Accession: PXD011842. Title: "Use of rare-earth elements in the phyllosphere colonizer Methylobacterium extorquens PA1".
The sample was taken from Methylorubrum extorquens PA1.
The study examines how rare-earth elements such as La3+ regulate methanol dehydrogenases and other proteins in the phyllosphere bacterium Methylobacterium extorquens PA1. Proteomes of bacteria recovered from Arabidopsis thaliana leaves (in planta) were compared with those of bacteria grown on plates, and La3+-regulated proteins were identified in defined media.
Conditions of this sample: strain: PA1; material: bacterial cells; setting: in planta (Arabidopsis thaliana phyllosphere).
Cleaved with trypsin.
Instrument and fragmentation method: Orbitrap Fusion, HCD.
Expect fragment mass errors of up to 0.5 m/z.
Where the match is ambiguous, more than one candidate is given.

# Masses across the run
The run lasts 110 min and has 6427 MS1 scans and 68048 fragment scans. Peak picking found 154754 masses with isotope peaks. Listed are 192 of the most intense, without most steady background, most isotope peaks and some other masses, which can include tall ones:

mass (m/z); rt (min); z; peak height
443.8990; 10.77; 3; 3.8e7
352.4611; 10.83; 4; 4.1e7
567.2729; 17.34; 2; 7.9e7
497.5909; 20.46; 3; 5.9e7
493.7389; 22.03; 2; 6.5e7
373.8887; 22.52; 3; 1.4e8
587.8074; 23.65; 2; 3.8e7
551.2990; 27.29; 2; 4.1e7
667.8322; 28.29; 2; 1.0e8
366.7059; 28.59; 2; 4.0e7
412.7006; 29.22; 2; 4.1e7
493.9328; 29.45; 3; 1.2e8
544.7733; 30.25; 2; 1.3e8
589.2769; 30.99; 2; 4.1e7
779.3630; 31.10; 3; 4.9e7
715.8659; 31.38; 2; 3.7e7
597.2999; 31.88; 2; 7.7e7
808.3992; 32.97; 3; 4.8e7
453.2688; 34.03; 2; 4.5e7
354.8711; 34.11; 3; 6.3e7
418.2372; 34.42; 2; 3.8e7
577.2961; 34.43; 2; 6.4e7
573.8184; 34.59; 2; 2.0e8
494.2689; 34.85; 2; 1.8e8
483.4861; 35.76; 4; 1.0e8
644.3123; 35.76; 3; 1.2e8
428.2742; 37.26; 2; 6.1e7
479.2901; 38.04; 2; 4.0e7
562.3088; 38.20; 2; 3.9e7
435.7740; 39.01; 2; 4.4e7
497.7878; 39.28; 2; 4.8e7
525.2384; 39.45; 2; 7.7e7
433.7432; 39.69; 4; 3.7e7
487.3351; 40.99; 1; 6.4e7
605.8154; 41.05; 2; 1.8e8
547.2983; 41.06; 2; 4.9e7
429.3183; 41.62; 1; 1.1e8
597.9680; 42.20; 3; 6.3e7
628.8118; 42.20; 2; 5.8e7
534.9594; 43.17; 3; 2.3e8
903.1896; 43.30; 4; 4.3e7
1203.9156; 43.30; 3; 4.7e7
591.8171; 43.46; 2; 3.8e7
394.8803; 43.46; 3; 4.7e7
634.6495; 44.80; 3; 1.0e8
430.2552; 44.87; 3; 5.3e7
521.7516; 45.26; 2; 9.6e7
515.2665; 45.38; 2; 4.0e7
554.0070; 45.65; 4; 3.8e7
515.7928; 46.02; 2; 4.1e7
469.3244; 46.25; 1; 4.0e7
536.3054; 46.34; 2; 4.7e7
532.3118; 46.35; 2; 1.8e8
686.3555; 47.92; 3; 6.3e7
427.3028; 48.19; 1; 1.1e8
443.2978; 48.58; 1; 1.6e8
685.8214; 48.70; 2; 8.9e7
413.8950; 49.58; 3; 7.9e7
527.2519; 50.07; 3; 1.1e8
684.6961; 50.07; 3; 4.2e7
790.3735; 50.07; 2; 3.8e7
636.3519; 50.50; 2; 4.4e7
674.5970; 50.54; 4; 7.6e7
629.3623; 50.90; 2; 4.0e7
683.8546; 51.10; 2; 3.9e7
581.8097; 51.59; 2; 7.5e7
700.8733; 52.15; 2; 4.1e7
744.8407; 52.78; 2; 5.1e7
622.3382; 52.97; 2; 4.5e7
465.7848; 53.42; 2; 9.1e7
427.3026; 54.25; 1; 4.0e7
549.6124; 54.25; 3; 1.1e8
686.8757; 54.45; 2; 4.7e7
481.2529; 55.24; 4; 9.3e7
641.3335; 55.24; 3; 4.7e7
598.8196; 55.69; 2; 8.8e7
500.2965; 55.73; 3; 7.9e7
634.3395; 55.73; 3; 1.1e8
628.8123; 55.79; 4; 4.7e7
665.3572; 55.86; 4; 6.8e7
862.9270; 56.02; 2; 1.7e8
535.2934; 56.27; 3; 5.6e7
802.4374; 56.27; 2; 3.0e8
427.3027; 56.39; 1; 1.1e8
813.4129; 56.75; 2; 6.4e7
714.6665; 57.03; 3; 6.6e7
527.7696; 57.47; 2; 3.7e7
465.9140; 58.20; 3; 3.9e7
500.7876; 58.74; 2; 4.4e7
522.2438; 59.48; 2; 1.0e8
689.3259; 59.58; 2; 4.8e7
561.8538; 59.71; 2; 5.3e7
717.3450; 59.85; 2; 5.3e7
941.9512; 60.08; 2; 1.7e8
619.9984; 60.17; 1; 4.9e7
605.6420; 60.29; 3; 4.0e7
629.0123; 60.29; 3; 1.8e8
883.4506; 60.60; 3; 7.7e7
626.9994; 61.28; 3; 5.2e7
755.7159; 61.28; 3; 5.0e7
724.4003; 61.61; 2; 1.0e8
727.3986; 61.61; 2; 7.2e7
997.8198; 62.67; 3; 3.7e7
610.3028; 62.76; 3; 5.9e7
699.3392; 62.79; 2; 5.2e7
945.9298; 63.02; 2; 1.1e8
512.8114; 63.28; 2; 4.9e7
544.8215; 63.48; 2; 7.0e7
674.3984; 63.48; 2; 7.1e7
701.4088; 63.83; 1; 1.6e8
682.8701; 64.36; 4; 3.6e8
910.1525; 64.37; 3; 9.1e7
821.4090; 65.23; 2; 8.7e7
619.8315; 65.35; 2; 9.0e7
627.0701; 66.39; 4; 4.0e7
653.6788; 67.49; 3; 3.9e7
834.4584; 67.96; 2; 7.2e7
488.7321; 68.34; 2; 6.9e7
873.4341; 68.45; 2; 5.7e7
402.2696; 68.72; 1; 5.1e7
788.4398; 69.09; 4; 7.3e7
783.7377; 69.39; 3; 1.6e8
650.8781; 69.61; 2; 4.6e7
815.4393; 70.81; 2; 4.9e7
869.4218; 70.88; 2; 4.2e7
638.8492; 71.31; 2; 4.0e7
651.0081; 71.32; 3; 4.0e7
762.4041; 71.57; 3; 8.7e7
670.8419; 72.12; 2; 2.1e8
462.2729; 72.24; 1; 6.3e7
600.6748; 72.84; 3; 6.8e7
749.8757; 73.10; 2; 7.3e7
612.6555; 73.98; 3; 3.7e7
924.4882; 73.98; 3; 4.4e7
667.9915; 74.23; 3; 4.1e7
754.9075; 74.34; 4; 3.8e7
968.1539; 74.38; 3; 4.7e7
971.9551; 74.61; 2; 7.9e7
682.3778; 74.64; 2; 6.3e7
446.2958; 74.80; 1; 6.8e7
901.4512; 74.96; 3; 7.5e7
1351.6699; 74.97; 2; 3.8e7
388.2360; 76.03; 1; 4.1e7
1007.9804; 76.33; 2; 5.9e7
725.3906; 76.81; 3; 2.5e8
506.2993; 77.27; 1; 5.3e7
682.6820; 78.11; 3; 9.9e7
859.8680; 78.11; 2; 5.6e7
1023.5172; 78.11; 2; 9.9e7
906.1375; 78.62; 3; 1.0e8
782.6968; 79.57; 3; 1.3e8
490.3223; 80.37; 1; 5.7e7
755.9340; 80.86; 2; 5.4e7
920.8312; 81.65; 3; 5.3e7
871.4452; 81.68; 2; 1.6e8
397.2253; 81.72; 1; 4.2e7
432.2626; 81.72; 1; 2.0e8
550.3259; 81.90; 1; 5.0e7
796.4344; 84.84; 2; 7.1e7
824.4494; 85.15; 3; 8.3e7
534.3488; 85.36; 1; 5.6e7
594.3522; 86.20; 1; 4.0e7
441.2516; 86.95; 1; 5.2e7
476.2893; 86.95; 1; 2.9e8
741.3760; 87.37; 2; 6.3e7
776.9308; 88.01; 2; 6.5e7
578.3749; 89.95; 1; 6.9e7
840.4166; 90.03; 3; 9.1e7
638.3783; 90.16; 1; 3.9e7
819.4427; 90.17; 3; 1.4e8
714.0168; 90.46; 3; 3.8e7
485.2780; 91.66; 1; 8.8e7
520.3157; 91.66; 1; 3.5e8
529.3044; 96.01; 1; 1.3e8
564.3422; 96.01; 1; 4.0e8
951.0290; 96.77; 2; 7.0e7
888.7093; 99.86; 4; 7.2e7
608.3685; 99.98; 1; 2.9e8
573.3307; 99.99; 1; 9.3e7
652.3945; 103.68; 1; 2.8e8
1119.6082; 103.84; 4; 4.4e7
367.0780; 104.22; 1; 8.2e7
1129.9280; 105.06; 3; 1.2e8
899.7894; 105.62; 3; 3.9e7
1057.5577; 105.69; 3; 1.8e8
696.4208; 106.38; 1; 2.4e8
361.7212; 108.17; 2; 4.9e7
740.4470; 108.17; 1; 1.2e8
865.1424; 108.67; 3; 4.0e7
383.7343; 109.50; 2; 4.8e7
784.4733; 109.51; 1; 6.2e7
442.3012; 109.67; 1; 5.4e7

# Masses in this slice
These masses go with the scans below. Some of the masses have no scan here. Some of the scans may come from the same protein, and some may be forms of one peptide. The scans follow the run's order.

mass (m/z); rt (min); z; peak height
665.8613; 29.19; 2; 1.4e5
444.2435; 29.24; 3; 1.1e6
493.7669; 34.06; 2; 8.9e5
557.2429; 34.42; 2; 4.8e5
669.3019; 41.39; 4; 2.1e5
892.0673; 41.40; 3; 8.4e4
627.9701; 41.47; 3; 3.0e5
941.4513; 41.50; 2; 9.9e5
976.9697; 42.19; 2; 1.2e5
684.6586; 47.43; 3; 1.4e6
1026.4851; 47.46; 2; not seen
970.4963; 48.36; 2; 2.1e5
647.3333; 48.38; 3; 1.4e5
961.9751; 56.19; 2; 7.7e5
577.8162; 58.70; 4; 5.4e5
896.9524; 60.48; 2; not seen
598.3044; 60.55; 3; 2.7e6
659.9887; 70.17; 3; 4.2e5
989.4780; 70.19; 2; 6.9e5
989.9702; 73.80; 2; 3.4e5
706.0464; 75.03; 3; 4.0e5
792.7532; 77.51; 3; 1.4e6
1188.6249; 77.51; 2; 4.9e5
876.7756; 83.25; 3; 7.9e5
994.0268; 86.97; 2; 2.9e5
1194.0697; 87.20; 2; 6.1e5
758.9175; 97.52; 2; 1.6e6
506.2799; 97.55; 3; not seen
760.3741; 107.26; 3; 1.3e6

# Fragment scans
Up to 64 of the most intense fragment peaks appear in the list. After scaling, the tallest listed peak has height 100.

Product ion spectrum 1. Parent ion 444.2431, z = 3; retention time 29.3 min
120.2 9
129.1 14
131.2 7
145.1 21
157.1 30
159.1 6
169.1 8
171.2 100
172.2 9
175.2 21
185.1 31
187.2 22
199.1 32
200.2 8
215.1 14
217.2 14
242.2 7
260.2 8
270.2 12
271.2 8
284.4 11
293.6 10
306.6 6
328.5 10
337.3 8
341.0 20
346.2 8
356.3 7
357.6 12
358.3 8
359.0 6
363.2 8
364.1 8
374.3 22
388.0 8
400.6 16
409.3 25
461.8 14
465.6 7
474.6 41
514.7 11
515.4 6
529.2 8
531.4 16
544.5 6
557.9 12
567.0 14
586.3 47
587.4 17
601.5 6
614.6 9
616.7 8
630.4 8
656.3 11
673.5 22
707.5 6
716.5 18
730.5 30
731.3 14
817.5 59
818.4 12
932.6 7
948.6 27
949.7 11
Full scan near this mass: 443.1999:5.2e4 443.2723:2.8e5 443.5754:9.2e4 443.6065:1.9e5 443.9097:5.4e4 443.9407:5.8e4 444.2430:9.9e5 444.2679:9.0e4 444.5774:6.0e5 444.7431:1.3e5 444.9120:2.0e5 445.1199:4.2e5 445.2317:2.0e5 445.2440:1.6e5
Assignments: 175.2 (y1); 374.3 (y3); 586.3 (y5); 673.5 (y6); 337.3 (y6²⁺); 730.5 (y7); 817.5 (y8); 409.3 (y8²⁺); 948.6 (y9); 474.6 (y9²⁺); 531.4 (y10²⁺); 567.0 (y11²⁺); 616.7 (y12²⁺); 199.1 (b2); 270.2 (b3); 601.5 (b6); 157.1 (y1-H2O); 356.3 (y3-H2O); 171.2 (a2); 242.2 (a3); 587.4 (y5+i); 731.3 (y7+i); 818.4 (y8+i); 949.7 (y9+i)
Shortlist:
1. VVALMSGSPDKAR [99%]

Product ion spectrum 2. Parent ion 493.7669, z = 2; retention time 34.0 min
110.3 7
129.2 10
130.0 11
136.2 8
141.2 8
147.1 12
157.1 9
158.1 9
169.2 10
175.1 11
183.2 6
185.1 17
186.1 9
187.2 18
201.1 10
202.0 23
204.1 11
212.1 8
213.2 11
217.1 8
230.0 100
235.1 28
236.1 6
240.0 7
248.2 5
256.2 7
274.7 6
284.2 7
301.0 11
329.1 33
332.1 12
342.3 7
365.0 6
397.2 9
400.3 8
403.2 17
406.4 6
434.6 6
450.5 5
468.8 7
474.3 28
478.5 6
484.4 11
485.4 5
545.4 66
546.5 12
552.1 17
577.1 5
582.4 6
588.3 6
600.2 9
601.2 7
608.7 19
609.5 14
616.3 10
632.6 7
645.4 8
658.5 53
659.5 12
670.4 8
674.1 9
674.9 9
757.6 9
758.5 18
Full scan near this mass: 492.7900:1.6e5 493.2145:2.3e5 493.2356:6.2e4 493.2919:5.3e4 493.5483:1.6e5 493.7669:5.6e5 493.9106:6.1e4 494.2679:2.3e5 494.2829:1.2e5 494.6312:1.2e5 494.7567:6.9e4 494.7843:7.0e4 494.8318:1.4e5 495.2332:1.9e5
Assignments: 147.1 (y1); 204.1 (y2); 332.1 (y4); 403.2 (y5); 474.3 (y6); 545.4 (y7); 658.5 (y8); 757.6 (y9); 230.0 (b2); 329.1 (b3); 130.0 (y1-NH3); 187.2 (y2-NH3); 212.1 (b2-H2O); 213.2 (b2-NH3); 202.0 (a2); 301.0 (a3); 546.5 (y7+i); 659.5 (y8+i)
Shortlist:
1. DNVLAAAGAGK [99%]

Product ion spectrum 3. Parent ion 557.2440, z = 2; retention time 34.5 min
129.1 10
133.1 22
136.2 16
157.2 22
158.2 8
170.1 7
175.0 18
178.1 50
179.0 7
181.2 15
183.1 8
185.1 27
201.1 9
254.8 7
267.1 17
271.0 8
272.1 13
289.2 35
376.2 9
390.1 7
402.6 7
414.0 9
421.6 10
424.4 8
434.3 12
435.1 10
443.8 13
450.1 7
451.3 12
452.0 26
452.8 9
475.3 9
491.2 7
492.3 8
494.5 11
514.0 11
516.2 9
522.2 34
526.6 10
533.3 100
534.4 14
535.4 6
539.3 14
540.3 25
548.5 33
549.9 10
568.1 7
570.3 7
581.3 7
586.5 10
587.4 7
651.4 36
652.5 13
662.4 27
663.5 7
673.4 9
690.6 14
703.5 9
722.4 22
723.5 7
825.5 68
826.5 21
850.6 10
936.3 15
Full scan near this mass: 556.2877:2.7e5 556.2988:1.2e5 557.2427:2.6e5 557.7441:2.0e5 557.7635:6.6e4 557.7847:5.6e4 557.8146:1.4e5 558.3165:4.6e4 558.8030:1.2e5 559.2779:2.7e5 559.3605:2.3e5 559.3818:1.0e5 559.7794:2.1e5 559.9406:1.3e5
Assignments: 175.0 (y1); 533.3 (y4); 662.4 (y5); 825.5 (y6); 581.3 (b4); 157.2 (y1-H2O); 271.0 (b2-H2O); 272.1 (b2-NH3); 133.1 (a1); 289.2 (y2 or b2); 548.5 (precursor-H2O²⁺); 136.2 (Y immonium); 534.4 (y4+i); 663.5 (y5+i); 826.5 (y6+i)
Shortlist:
1. C[Carbamidomethyl]QYEPFNR [99%]

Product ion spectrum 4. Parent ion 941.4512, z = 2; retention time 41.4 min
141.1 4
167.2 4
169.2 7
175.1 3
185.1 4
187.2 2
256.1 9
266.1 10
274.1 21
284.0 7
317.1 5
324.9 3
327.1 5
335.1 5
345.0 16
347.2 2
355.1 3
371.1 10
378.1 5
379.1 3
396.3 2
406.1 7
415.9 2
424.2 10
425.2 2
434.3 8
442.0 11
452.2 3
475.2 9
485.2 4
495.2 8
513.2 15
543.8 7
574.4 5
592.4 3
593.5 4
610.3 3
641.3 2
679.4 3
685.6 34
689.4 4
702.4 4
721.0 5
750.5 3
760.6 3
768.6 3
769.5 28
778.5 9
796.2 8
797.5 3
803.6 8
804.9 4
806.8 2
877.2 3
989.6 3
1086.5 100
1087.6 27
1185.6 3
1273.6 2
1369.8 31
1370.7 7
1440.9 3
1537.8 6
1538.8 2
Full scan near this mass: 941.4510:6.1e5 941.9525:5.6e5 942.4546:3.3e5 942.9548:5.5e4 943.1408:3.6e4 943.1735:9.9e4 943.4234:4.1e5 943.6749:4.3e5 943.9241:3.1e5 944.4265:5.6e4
Assignments: 175.1 (y1); 347.2 (y3); 475.2 (y4); 574.4 (y5); 702.4 (y7); 803.6 (y8); 989.6 (y10); 1086.5 (y11); 543.8 (y11²⁺); 1185.6 (y12); 593.5 (y12²⁺); 1369.8 (y14); 685.6 (y14²⁺); 721.0 (y15²⁺); 1537.8 (y16); 769.5 (y16²⁺); 804.9 (y17²⁺); 274.1 (b3); 345.0 (b4); 442.0 (b5); 513.2 (b6); 610.3 (b7); 796.2 (b9); 141.1 (b2-H2O); 256.1 (b3-H2O); 327.1 (b4-H2O); 424.2 (b5-H2O); 592.4 (b7-H2O); 679.4 (b8-H2O); 778.5 (b9-H2O); 317.1 (a4); 485.2 (a6); 495.2 (b6-H2O or y10²⁺); 425.2 (b5-H2O+i); 1087.6 (y11+i); 1370.7 (y14+i); 1538.8 (y16+i)
Shortlist:
1. ASDAPAPSVPADTGAVQGDR [99%]

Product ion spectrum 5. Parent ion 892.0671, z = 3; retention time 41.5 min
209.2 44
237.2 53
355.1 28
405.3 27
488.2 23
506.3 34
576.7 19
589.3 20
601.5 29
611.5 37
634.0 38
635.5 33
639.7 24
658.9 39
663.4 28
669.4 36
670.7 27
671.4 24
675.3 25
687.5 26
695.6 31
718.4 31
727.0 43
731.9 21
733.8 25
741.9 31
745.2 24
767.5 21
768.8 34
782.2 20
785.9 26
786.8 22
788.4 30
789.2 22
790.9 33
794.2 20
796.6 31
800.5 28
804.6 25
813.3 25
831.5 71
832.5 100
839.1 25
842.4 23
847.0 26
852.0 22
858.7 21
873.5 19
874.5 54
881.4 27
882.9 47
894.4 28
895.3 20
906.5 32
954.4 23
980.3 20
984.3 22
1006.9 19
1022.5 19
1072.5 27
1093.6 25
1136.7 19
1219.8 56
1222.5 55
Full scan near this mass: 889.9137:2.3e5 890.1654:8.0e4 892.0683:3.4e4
Assignments: 634.0 (y5); 894.4 (y7); 1022.5 (y8); 1093.6 (y9); 1222.5 (y10); 954.4 (y17²⁺); 1219.8 (y21²⁺); 237.2 (b2); 767.5 (b6); 727.0 (b13²⁺); 209.2 (a2); 895.3 (y7+i)
Shortlist:
1. HVLC[Carbamidomethyl]EKPMANNSAEAQEMVEAC[Carbamidomethyl]R [90%]

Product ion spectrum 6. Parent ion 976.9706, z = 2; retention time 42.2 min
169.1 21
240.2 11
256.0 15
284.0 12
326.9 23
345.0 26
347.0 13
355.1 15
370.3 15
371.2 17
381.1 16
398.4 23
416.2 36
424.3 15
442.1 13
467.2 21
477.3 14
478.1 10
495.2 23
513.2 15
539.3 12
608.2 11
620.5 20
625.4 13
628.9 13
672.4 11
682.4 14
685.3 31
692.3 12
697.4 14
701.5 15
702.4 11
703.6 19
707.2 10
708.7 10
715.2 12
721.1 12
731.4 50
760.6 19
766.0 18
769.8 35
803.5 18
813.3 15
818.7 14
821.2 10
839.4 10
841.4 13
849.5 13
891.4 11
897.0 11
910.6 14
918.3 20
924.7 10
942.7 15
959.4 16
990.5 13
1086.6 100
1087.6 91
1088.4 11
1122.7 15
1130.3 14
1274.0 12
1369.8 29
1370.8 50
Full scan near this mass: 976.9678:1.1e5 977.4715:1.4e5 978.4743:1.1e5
Relative to scan 4, the neutral mass is about 71.04 Da heavier. The peaks in common include that scan's y3, y8, y11, y14, y14²⁺, y15²⁺ and y16²⁺. Shifted by that mass: that scan's b3 to 345.0 (b4 here), b4 to 416.2 (b5 here), b5 to 513.2 (b6 here).
Assignments: 347.0 (y3); 803.5 (y8); 918.3 (y9); 1086.6 (y11); 1369.8 (y14); 685.3 (y14²⁺); 721.1 (y15²⁺); 769.8 (y16²⁺); 345.0 (b4); 416.2 (b5); 513.2 (b6); 849.5 (b10-H2O); 495.2 (b6-H2O or y10²⁺)
Shortlist:
1. AASDAPAPSVPADTGAVQGDR [99%]

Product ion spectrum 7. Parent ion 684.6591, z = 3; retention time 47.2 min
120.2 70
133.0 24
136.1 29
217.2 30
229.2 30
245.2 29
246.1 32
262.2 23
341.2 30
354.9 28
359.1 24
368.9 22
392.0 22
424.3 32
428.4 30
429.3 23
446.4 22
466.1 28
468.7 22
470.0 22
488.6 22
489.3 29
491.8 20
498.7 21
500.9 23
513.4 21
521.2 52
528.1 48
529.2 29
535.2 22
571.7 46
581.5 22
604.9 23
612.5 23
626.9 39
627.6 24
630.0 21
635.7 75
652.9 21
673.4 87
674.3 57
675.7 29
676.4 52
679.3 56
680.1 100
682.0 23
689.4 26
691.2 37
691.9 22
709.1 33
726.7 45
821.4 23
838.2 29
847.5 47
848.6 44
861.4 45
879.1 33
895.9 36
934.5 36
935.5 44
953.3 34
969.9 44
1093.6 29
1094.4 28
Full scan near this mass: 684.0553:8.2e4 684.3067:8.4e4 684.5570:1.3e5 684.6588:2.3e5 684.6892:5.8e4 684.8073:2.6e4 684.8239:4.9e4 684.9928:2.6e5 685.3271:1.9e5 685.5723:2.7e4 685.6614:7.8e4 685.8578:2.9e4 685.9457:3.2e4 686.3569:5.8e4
Assignments: 262.2 (y2); 528.1 (y4); 847.5 (y7); 424.3 (y7²⁺); 934.5 (y8); 626.9 (y11²⁺); 691.2 (y12²⁺); 726.7 (y13²⁺); 861.4 (y16²⁺); 953.3 (y18²⁺); 635.7 (y18³⁺); 245.2 (b2); 895.9 (b17²⁺); 682.0 (y12-H2O²⁺); 217.2 (a2); 120.2 (F immonium); 136.1 (Y immonium)
Shortlist:
1. FPSGVIAQC[Carbamidomethyl]GTSYGVHESR [99%]

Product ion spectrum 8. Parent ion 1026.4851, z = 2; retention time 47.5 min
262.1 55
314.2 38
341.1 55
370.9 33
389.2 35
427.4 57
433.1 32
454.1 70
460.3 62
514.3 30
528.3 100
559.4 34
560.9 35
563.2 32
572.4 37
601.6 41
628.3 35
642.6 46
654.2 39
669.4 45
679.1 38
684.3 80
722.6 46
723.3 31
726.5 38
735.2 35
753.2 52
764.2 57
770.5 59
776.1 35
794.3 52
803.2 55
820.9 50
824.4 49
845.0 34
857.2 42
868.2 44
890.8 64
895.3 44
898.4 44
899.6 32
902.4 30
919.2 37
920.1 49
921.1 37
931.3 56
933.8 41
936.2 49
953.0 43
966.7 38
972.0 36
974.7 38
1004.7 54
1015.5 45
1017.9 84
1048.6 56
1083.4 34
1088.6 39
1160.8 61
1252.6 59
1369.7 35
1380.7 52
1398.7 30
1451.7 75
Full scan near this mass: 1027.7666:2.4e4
Same neutral mass as scan 7, at another charge and at about the same time. Shared peaks include scan 7's y2, y4, y13²⁺ and y18²⁺.
Assignments: 262.1 (y2); 528.3 (y4); 684.3 (y6); 1252.6 (y11); 1380.7 (y12); 1451.7 (y13); 726.5 (y13²⁺); 953.0 (y18²⁺); 389.2 (b4); 601.6 (b6); 314.2 (b3-H2O); 1017.9 (precursor-H2O²⁺)
Shortlist:
1. FPSGVIAQC[Carbamidomethyl]GTSYGVHESR [99%]

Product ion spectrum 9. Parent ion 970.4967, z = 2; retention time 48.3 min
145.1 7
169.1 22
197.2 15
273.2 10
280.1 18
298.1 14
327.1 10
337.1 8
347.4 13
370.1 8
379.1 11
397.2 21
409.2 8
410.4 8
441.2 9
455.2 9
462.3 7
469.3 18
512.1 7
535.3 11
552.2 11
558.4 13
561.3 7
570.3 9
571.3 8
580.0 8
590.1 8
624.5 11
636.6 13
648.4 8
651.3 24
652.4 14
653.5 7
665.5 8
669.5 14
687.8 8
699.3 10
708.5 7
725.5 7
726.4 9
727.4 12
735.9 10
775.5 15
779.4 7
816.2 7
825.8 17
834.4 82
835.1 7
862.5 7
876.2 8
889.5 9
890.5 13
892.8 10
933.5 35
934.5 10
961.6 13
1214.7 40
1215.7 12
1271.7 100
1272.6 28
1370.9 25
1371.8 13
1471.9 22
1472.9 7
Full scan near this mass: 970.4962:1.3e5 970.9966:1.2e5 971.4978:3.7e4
Assignments: 347.4 (y3); 462.3 (y4); 590.1 (y6); 775.5 (y8); 933.5 (y10); 1214.7 (y13); 1271.7 (y14); 636.6 (y14²⁺); 1370.9 (y15); 1471.9 (y16); 834.4 (y18²⁺); 145.1 (b2); 273.2 (b3); 370.1 (b4); 469.3 (b5); 570.3 (b6); 669.5 (b7); 726.4 (b8); 552.2 (b6-H2O); 651.3 (b7-H2O); 708.5 (b8-H2O); 961.6 (precursor-H2O²⁺); 934.5 (y10+i); 1215.7 (y13+i); 1272.6 (y14+i); 1371.8 (y15+i); 1472.9 (y16+i)
Shortlist:
1. SGQPVTVGPLAGTGQGADATR [99%]

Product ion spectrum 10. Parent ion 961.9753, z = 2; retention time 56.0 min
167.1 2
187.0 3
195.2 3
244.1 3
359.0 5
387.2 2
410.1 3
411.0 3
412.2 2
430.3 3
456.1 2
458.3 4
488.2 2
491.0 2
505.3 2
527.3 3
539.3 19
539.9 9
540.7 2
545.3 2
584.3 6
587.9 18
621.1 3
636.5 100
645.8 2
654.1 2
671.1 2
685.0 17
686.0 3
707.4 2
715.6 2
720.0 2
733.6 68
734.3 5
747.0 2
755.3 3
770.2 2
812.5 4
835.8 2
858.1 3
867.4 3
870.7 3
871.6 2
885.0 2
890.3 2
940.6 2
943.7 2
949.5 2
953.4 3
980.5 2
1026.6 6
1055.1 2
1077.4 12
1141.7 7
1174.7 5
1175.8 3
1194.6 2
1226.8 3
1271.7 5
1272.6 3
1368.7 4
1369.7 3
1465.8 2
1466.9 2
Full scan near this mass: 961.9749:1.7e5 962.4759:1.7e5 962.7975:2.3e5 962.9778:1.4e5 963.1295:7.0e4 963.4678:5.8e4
Assignments: 584.3 (y5); 812.5 (y7); 1077.4 (y10); 539.3 (y10²⁺); 1174.7 (y11); 587.9 (y11²⁺); 1271.7 (y12); 636.5 (y12²⁺); 1368.7 (y13); 685.0 (y13²⁺); 733.6 (y14²⁺); 187.0 (b2); 244.1 (b3); 359.0 (b4); 458.3 (b5); 430.3 (a5); 527.3 (a6); 1175.8 (y11+i); 1272.6 (y12+i); 1369.7 (y13+i)
Shortlist:
1. DAGDVPPPPPPAPMPPSQR [99%]

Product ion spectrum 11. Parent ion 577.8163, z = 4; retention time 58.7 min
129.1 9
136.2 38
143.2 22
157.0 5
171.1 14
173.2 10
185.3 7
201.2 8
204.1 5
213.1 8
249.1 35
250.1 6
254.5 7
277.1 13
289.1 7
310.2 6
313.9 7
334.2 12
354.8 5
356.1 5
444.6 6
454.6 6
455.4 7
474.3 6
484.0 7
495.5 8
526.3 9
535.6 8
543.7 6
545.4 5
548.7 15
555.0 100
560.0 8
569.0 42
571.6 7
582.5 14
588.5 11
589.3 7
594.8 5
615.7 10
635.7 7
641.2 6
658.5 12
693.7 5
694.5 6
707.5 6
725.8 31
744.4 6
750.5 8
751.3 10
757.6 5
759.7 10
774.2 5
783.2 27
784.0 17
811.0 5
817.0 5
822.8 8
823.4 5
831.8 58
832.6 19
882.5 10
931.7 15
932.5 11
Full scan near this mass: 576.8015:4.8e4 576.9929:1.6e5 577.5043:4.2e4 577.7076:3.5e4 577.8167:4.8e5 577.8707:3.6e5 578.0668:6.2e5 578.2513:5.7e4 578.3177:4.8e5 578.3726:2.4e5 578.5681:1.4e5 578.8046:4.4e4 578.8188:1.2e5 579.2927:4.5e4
Relative to scan 2, the neutral mass is about 1321.72 Da heavier. Shared peaks include scan 2's y2, y6, y7, y8 and y9.
Assignments: 204.1 (y2); 474.3 (y6); 545.4 (y7); 658.5 (y8); 757.6 (y9); 725.8 (y15²⁺); 783.2 (y16²⁺); 831.8 (y17²⁺); 555.0 (y17³⁺); 588.5 (y18³⁺); 931.7 (y19²⁺); 171.1 (b2); 334.2 (b3); 744.4 (b7); 129.1 (y1-H2O); 143.2 (a2); 136.2 (Y immonium)
Shortlist:
1. AVYIVTPN[Deamidated]GLHRDNVLAAAGAGK [60%]
2. AVYIVTPNGLHRDN[Deamidated]VLAAAGAGK [25%]
3. something unlisted [15%]

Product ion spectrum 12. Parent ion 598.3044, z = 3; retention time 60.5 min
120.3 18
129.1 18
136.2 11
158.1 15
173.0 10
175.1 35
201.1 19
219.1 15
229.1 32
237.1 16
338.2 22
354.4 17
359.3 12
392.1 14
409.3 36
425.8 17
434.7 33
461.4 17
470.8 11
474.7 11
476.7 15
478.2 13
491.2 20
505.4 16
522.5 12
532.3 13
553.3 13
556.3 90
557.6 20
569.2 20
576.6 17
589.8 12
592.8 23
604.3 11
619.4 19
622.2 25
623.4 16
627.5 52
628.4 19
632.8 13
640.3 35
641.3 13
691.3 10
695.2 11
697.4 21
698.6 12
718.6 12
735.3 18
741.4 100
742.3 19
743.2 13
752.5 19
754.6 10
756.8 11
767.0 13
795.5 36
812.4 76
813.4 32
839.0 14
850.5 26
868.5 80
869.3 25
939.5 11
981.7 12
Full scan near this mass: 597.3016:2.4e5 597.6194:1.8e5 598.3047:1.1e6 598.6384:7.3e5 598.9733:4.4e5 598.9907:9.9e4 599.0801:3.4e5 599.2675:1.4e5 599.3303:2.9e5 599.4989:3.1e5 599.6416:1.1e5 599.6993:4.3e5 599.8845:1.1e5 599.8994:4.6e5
Assignments: 175.1 (y1); 409.3 (y3); 556.3 (y4); 627.5 (y5); 741.4 (y6); 812.4 (y7); 237.1 (b2); 553.3 (b6); 640.3 (b7); 868.5 (b9); 434.7 (b9²⁺); 981.7 (b10); 619.4 (b13²⁺); 158.1 (y1-NH3); 425.8 (b9-H2O²⁺); 338.2 (y2 or b3); 136.2 (Y immonium); 628.4 (y5+i); 641.3 (b7+i); 742.3 (y6+i); 813.4 (y7+i); 869.3 (b9+i)
Shortlist:
1. VHTTGGSLDLANAFAYR [99%]

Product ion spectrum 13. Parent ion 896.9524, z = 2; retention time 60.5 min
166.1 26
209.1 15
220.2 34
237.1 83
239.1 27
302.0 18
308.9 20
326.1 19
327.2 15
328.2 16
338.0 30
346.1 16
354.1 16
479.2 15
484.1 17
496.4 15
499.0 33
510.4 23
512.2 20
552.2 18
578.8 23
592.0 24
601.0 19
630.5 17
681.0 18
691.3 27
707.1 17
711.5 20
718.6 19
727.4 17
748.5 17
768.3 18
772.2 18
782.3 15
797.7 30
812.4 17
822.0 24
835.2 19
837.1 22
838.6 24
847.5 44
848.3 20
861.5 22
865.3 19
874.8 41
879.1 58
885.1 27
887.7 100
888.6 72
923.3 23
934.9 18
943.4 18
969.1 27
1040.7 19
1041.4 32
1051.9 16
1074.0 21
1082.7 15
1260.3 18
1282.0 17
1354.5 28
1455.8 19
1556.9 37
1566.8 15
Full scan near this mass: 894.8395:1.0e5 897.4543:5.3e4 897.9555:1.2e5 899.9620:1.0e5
Assignments: 812.4 (y7); 1354.5 (y13); 1556.9 (y15); 847.5 (y16²⁺); 237.1 (b2); 209.1 (a2); 338.0 (y2 or b3); 887.7 (precursor-H2O²⁺)
Shortlist:
1. VHTTGGSLDLANAFAYR [99%]

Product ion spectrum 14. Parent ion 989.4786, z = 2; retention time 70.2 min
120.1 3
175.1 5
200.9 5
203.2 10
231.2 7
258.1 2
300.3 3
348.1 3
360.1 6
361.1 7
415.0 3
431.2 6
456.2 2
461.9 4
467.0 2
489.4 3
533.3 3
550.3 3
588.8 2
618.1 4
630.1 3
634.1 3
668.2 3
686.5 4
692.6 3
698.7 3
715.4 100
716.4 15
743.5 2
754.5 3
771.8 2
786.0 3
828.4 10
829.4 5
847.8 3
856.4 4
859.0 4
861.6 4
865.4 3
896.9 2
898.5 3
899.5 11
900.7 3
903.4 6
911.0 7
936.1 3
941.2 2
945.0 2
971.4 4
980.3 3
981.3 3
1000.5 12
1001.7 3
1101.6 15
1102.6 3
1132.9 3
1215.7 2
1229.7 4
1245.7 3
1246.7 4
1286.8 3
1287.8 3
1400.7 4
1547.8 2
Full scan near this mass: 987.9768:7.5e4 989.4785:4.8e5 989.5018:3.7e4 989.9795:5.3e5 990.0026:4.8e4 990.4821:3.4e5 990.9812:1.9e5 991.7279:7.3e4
Assignments: 175.1 (y1); 361.1 (y2); 489.4 (y3); 715.4 (y5); 828.4 (y6); 899.5 (y7); 1000.5 (y8); 1101.6 (y9); 1229.7 (y10); 1286.8 (y11); 1400.7 (y12); 1547.8 (y13); 231.2 (b2); 360.1 (b3); 431.2 (b4); 1245.7 (b12-H2O); 1246.7 (b12-NH3); 203.2 (a2); 550.3 (a5); 120.1 (F immonium); 716.4 (y5+i); 829.4 (y6+i); 900.7 (y7+i); 1001.7 (y8+i); 1102.6 (y9+i)
Shortlist:
1. MVEAFNGQTTALPEQWR [99%]

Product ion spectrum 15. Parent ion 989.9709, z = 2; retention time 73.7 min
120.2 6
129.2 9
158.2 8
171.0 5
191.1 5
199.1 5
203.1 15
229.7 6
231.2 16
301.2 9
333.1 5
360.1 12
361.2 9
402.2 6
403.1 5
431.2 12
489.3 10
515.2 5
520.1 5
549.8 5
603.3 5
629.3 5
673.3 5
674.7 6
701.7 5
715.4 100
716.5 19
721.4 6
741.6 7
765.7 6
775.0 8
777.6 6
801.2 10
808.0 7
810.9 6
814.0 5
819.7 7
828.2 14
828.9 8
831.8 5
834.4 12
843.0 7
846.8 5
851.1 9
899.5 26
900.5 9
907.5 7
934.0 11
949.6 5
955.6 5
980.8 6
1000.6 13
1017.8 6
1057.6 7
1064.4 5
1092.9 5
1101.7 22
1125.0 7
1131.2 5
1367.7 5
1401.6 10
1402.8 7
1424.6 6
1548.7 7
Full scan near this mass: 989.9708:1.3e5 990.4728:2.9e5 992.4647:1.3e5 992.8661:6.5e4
Relative to scan 14, the neutral mass is about 0.98 Da heavier. Shared peaks include that scan's b3, b4, y2, y3, y5, y7, y8 and y9.
Assignments: 361.2 (y2); 489.3 (y3); 715.4 (y5); 899.5 (y7); 1000.6 (y8); 1101.7 (y9); 1401.6 (y12); 1548.7 (y13); 775.0 (y13²⁺); 231.2 (b2); 360.1 (b3); 431.2 (b4); 158.2 (y1-NH3); 203.1 (a2); 120.2 (F immonium); 716.5 (y5+i); 900.5 (y7+i); 1402.8 (y12+i)
Shortlist:
1. MVEAFN[Deamidated]GQTTALPEQWR [90%]
2. MVEAFNGQ[Deamidated]TTALPEQWR [5%]

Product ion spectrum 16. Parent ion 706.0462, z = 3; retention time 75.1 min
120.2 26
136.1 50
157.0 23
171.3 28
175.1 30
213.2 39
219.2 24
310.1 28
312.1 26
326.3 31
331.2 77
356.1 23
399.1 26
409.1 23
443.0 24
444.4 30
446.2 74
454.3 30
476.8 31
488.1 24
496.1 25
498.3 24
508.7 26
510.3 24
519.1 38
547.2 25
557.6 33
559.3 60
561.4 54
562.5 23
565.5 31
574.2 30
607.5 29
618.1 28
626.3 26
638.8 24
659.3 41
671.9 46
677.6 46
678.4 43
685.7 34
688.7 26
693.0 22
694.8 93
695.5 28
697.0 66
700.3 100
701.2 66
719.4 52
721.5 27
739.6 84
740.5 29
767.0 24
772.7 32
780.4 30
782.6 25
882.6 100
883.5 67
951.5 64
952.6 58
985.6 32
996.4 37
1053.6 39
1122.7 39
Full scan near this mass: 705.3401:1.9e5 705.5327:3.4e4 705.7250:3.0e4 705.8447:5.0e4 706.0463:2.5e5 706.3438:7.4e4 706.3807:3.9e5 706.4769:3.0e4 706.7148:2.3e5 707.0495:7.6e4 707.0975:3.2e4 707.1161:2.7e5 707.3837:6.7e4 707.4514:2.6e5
Assignments: 175.1 (y1); 331.2 (y3); 446.2 (y4); 559.3 (y5); 719.4 (y6); 498.3 (b6); 626.3 (b8); 739.6 (b9); 951.5 (b11); 476.8 (b11²⁺); 561.4 (b13²⁺); 618.1 (b14²⁺); 721.5 (b9-H2O); 700.3 (precursor-H2O³⁺); 136.1 (Y immonium); 740.5 (b9+i)
Shortlist:
1. KALAGGGALPDIGLYC[Carbamidomethyl]LN[Deamidated]GVR [98%]

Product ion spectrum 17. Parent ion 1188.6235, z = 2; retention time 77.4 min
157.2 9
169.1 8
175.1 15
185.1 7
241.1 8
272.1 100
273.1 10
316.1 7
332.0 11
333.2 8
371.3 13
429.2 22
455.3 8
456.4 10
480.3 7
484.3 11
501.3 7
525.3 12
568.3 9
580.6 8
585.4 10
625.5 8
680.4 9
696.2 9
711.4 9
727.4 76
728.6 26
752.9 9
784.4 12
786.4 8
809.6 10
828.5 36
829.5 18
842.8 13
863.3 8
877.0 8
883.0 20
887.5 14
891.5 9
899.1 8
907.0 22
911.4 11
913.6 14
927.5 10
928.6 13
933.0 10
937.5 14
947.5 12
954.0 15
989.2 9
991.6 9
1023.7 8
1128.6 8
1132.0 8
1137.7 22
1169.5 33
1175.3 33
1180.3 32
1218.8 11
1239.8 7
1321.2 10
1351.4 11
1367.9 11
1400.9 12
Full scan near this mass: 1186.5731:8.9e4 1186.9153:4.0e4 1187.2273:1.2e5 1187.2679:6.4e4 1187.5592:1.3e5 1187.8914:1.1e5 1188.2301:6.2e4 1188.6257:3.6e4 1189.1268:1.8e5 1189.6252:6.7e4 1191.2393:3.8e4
Assignments: 175.1 (y1); 272.1 (y2); 501.3 (y4); 727.4 (y6); 828.5 (y7); 927.5 (y8); 1239.8 (y11); 1367.9 (y12); 784.4 (y14²⁺); 185.1 (b2); 484.3 (b5); 809.6 (b8); 1137.7 (b11); 991.6 (b10-H2O); 456.4 (a5); 585.4 (a6); 157.2 (a2 or y1-H2O); 829.5 (y7+i)
Shortlist:
1. ALLGEEPVSIQAQIVTPENDPR [99%]

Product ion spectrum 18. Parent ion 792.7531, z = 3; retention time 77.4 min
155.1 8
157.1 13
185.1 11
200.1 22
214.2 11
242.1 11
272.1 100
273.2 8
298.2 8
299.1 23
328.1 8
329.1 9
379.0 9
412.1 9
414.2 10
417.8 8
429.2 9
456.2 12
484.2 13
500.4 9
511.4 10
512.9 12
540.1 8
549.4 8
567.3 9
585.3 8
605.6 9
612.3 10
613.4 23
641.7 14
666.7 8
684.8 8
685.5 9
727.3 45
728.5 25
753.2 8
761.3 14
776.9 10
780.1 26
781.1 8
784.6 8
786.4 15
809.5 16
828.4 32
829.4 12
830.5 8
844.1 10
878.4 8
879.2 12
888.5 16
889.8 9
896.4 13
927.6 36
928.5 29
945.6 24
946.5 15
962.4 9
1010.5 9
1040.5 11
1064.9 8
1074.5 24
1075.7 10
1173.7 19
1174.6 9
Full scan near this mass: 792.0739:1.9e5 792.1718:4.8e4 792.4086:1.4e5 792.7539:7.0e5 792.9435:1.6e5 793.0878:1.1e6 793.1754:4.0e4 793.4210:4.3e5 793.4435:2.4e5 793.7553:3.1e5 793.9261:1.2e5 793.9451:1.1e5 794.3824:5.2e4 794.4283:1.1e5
The same neutral mass as scan 17, at another charge and at about the same time. Recurring here: scan 17's b2, b8, y2, y6, y7, y8 and y14²⁺.
Assignments: 272.1 (y2); 727.3 (y6); 828.4 (y7); 927.6 (y8); 1040.5 (y9); 684.8 (y12²⁺); 784.6 (y14²⁺); 185.1 (b2); 298.2 (b3); 613.4 (b6); 809.5 (b8); 896.4 (b9); 612.3 (y5-H2O); 878.4 (b9-H2O); 157.1 (a2 or y1-H2O); 484.2 (b5 or y4-NH3); 728.5 (y6+i); 829.4 (y7+i)
Shortlist:
1. ALLGEEPVSIQAQIVTPENDPR [99%]

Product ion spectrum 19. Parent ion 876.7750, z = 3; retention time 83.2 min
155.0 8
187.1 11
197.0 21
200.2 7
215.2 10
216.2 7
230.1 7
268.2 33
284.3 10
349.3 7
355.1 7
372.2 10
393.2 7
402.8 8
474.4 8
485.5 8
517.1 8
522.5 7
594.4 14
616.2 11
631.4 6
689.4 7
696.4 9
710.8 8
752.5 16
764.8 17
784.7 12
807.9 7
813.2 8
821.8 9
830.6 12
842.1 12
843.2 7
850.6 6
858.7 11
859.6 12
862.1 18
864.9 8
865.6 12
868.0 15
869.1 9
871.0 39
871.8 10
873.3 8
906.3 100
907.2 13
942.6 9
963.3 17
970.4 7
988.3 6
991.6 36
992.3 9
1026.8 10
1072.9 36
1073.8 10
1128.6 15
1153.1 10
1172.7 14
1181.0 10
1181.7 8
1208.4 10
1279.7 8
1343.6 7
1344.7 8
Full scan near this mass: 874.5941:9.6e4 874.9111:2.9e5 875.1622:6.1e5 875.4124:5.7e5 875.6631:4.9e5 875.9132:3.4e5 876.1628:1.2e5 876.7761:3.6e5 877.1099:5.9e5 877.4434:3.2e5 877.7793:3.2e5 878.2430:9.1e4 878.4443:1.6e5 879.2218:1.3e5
Assignments: 1343.6 (y10); 764.8 (y12²⁺); 821.8 (y13²⁺); 906.3 (y15²⁺); 1072.9 (y18²⁺); 215.2 (b2); 1172.7 (b12); 197.0 (b2-H2O); 268.2 (b3-H2O); 631.4 (b6-NH3); 187.1 (a2); 871.0 (precursor-H2O³⁺)
Shortlist:
1. ITAAQYGIPADAIYGYDQWDRLK [90%]

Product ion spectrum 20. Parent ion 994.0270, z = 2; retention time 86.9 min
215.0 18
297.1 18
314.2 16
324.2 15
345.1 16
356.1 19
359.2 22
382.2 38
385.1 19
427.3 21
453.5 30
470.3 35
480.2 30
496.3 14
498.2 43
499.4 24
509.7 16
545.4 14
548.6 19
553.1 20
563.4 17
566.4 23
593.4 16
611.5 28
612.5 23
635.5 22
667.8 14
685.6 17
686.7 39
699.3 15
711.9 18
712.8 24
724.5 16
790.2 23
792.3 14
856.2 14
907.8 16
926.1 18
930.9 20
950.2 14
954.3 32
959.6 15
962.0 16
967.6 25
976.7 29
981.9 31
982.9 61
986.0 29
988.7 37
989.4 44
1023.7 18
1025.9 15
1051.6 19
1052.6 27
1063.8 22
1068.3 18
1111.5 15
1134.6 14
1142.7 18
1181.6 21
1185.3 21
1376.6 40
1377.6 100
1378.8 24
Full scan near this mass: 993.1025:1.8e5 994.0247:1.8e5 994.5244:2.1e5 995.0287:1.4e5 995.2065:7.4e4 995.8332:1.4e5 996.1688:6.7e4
Assignments: 1051.6 (y9); 1376.6 (y12); 427.3 (b6); 498.2 (b7); 611.5 (b8); 314.2 (y3-NH3); 480.2 (b7-H2O); 593.4 (b8-H2O); 470.3 (a7)
Shortlist:
1. ALAGGGALPDIGLYC[Carbamidomethyl]LNGVR [60%]
2. something unlisted [40%]

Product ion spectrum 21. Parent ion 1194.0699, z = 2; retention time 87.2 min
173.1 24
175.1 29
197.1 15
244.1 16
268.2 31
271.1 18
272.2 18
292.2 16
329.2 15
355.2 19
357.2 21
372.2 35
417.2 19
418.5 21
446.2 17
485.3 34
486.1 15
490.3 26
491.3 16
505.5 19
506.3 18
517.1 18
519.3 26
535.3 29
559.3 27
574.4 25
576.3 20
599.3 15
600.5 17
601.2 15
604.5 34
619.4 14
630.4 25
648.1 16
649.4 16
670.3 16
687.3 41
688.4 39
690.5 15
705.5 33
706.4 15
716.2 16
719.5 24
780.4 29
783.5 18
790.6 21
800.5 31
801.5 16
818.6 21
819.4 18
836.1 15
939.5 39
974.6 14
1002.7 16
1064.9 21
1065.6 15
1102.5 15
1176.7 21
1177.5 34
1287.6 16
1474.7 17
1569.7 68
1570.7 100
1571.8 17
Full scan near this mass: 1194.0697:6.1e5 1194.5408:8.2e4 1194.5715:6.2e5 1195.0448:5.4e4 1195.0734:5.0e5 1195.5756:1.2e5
Assignments: 175.1 (y1); 604.5 (y4); 719.5 (y5); 939.5 (y7); 1102.5 (y8); 1569.7 (y13); 357.2 (b4); 485.3 (b5); 705.5 (b7); 818.6 (b8); 272.2 (y2-H2O); 197.1 (b2-H2O); 268.2 (b3-H2O); 630.4 (b6-H2O); 800.5 (b8-H2O); 329.2 (a4); 790.6 (a8); 706.4 (b7+i)
Shortlist:
1. ITAAQYGIPADAIYGYDQWDR [99%]

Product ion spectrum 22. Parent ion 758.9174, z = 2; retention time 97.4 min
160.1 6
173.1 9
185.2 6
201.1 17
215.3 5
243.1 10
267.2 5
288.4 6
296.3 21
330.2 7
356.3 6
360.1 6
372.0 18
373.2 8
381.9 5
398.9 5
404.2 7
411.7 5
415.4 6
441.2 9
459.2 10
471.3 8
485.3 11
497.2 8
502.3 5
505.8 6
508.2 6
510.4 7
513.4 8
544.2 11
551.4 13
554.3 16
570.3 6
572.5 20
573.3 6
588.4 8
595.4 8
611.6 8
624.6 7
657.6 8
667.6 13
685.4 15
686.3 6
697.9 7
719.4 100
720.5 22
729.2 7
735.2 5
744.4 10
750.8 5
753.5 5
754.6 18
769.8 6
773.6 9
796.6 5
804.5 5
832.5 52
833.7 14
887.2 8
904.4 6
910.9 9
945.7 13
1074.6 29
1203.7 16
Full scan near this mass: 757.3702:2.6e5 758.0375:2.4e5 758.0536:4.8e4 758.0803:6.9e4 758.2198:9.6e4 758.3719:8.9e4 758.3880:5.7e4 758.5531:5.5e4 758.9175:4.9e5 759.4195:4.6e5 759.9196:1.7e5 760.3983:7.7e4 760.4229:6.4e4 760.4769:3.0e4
Assignments: 404.2 (y4); 551.4 (y5); 719.4 (y7); 832.5 (y8); 945.7 (y9); 1074.6 (y10); 1203.7 (y11); 201.1 (b2); 572.5 (b5); 685.4 (b6); 330.2 (y3-NH3); 296.3 (b3-H2O); 554.3 (b5-H2O); 173.1 (a2); 415.4 (a4); 573.3 (b5+i); 686.3 (b6+i); 720.5 (y7+i); 833.7 (y8+i)
Shortlist:
1. LSLEEILPAFGEAK [99%]

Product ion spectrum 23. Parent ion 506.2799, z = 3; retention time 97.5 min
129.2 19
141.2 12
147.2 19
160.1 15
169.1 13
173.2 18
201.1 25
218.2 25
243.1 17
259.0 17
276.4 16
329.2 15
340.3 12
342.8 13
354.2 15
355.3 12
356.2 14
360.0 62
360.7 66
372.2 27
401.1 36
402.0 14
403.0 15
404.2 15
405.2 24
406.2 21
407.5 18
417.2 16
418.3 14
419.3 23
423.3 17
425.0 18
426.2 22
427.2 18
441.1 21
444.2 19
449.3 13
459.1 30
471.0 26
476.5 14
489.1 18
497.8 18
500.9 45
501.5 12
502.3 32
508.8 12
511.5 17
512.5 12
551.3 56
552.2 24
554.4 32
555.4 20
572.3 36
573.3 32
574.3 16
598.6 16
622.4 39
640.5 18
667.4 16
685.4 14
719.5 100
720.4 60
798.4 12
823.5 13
The same neutral mass as scan 22, in a different charge state and at about the same time. Shared peaks include scan 22's b2, b5, b6, y4, y5 and y7.
Assignments: 147.2 (y1); 218.2 (y2); 404.2 (y4); 551.3 (y5); 276.4 (y5²⁺); 622.4 (y6); 719.5 (y7); 360.0 (y7²⁺); 201.1 (b2); 572.3 (b5); 685.4 (b6); 798.4 (b7); 329.2 (y3-H2O); 554.4 (b5-H2O); 667.4 (b6-H2O); 552.2 (y5+i); 720.4 (y7+i)
Shortlist:
1. LSLEEILPAFGEAK [99%]

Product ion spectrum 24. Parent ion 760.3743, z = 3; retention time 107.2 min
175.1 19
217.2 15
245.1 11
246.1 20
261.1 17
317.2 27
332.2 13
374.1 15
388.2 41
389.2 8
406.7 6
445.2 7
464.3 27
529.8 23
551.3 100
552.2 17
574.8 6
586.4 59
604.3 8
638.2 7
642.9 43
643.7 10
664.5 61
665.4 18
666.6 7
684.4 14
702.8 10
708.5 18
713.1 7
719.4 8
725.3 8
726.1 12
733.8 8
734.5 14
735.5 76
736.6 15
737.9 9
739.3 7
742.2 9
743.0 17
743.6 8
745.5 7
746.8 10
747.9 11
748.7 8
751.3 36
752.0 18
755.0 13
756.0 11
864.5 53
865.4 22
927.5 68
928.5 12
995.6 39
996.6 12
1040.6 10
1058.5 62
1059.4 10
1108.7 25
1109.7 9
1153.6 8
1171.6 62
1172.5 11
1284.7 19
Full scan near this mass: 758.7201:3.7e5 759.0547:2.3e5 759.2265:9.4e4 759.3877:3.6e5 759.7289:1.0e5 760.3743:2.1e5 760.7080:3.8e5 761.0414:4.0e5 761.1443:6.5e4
Assignments: 175.1 (y1); 246.1 (y2); 317.2 (y3); 388.2 (y4); 551.3 (y5); 664.5 (y6); 735.5 (y7); 864.5 (y8); 995.6 (y9); 1108.7 (y10); 734.5 (y13²⁺); 684.4 (b7); 406.7 (b8²⁺); 927.5 (b9); 464.3 (b9²⁺); 1058.5 (b10); 529.8 (b10²⁺); 1171.6 (b11); 586.4 (b11²⁺); 1284.7 (b12); 642.9 (b12²⁺); 708.5 (b13²⁺); 725.3 (y13-H2O²⁺); 1153.6 (b11-H2O); 389.2 (y4+i); 552.2 (y5+i); 665.4 (y6+i); 736.6 (y7+i); 865.4 (y8+i); 928.5 (b9+i); 996.6 (y9+i); 1059.4 (b10+i); 1109.7 (y10+i); 1172.5 (b11+i)
Shortlist:
1. TPGEEGLQDMILMEAIYAAAR [98%]

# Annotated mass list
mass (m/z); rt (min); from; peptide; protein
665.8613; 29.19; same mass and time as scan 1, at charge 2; VVALMSGSPDKAR; Oxidoreductase domain protein (B7KVI7)
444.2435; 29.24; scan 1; VVALMSGSPDKAR; Oxidoreductase domain protein (B7KVI7)
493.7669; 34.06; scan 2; DNVLAAAGAGK; Oxidoreductase domain protein (B7KVI7)
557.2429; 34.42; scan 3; C[Carbamidomethyl]QYEPFNR; Oxidoreductase domain protein (B7KVI7)
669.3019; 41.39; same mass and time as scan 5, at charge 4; HVLC[Carbamidomethyl]EKPMANNSAEAQEMVEAC[Carbamidomethyl]R; Oxidoreductase domain protein (B7KVI7)
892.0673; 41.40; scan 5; HVLC[Carbamidomethyl]EKPMANNSAEAQEMVEAC[Carbamidomethyl]R; Oxidoreductase domain protein (B7KVI7)
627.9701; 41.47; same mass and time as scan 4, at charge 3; ASDAPAPSVPADTGAVQGDR; Oxidoreductase domain protein (B7KVI7)
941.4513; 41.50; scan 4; ASDAPAPSVPADTGAVQGDR; Oxidoreductase domain protein (B7KVI7)
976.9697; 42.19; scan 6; AASDAPAPSVPADTGAVQGDR; Oxidoreductase domain protein (B7KVI7)
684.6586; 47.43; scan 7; FPSGVIAQC[Carbamidomethyl]GTSYGVHESR; Oxidoreductase domain protein (B7KVI7)
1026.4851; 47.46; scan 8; FPSGVIAQC[Carbamidomethyl]GTSYGVHESR; Oxidoreductase domain protein (B7KVI7)
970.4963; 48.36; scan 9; SGQPVTVGPLAGTGQGADATR; Oxidoreductase domain protein (B7KVI7)
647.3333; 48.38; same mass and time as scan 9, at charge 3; SGQPVTVGPLAGTGQGADATR; Oxidoreductase domain protein (B7KVI7)
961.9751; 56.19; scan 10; DAGDVPPPPPPAPMPPSQR; Oxidoreductase domain protein (B7KVI7)
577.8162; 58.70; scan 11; AVYIVTPN[Deamidated]GLHRDNVLAAAGAGK (site uncertain); Oxidoreductase domain protein (B7KVI7)
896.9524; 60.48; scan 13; VHTTGGSLDLANAFAYR; Oxidoreductase domain protein (B7KVI7)
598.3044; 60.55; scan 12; VHTTGGSLDLANAFAYR; Oxidoreductase domain protein (B7KVI7)
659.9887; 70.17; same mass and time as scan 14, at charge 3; MVEAFNGQTTALPEQWR; a variant or close relative of Oxidoreductase domain protein (B7KVI7)
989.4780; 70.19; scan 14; MVEAFNGQTTALPEQWR; a variant or close relative of Oxidoreductase domain protein (B7KVI7)
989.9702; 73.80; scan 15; MVEAFN[Deamidated]GQTTALPEQWR (site uncertain); a variant or close relative of Oxidoreductase domain protein (B7KVI7)
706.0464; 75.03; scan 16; KALAGGGALPDIGLYC[Carbamidomethyl]LN[Deamidated]GVR; Oxidoreductase domain protein (B7KVI7)
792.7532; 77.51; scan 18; ALLGEEPVSIQAQIVTPENDPR; Oxidoreductase domain protein (B7KVI7)
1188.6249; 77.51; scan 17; ALLGEEPVSIQAQIVTPENDPR; Oxidoreductase domain protein (B7KVI7)
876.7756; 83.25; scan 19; ITAAQYGIPADAIYGYDQWDRLK; Oxidoreductase domain protein (B7KVI7)
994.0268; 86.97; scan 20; ALAGGGALPDIGLYC[Carbamidomethyl]LNGVR (uncertain); Oxidoreductase domain protein (B7KVI7), if the peptide is right
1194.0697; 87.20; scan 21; ITAAQYGIPADAIYGYDQWDR; Oxidoreductase domain protein (B7KVI7)
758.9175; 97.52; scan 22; LSLEEILPAFGEAK; Oxidoreductase domain protein (B7KVI7)
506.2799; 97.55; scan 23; LSLEEILPAFGEAK; Oxidoreductase domain protein (B7KVI7)
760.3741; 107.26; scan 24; TPGEEGLQDMILMEAIYAAAR; Oxidoreductase domain protein (B7KVI7)

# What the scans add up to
- Scans 1, 2, 3, 4, 5, 6, 7, 8, 9, 10, 11, 12, 13, 14, 15, 16, 17, 18, 19, 21, 22, 23 and 24: 18 peptides of Oxidoreductase domain protein (Mchl_3575, B7KVI7, Methylorubrum extorquens) or of its close relatives. Scan 20 may belong here too.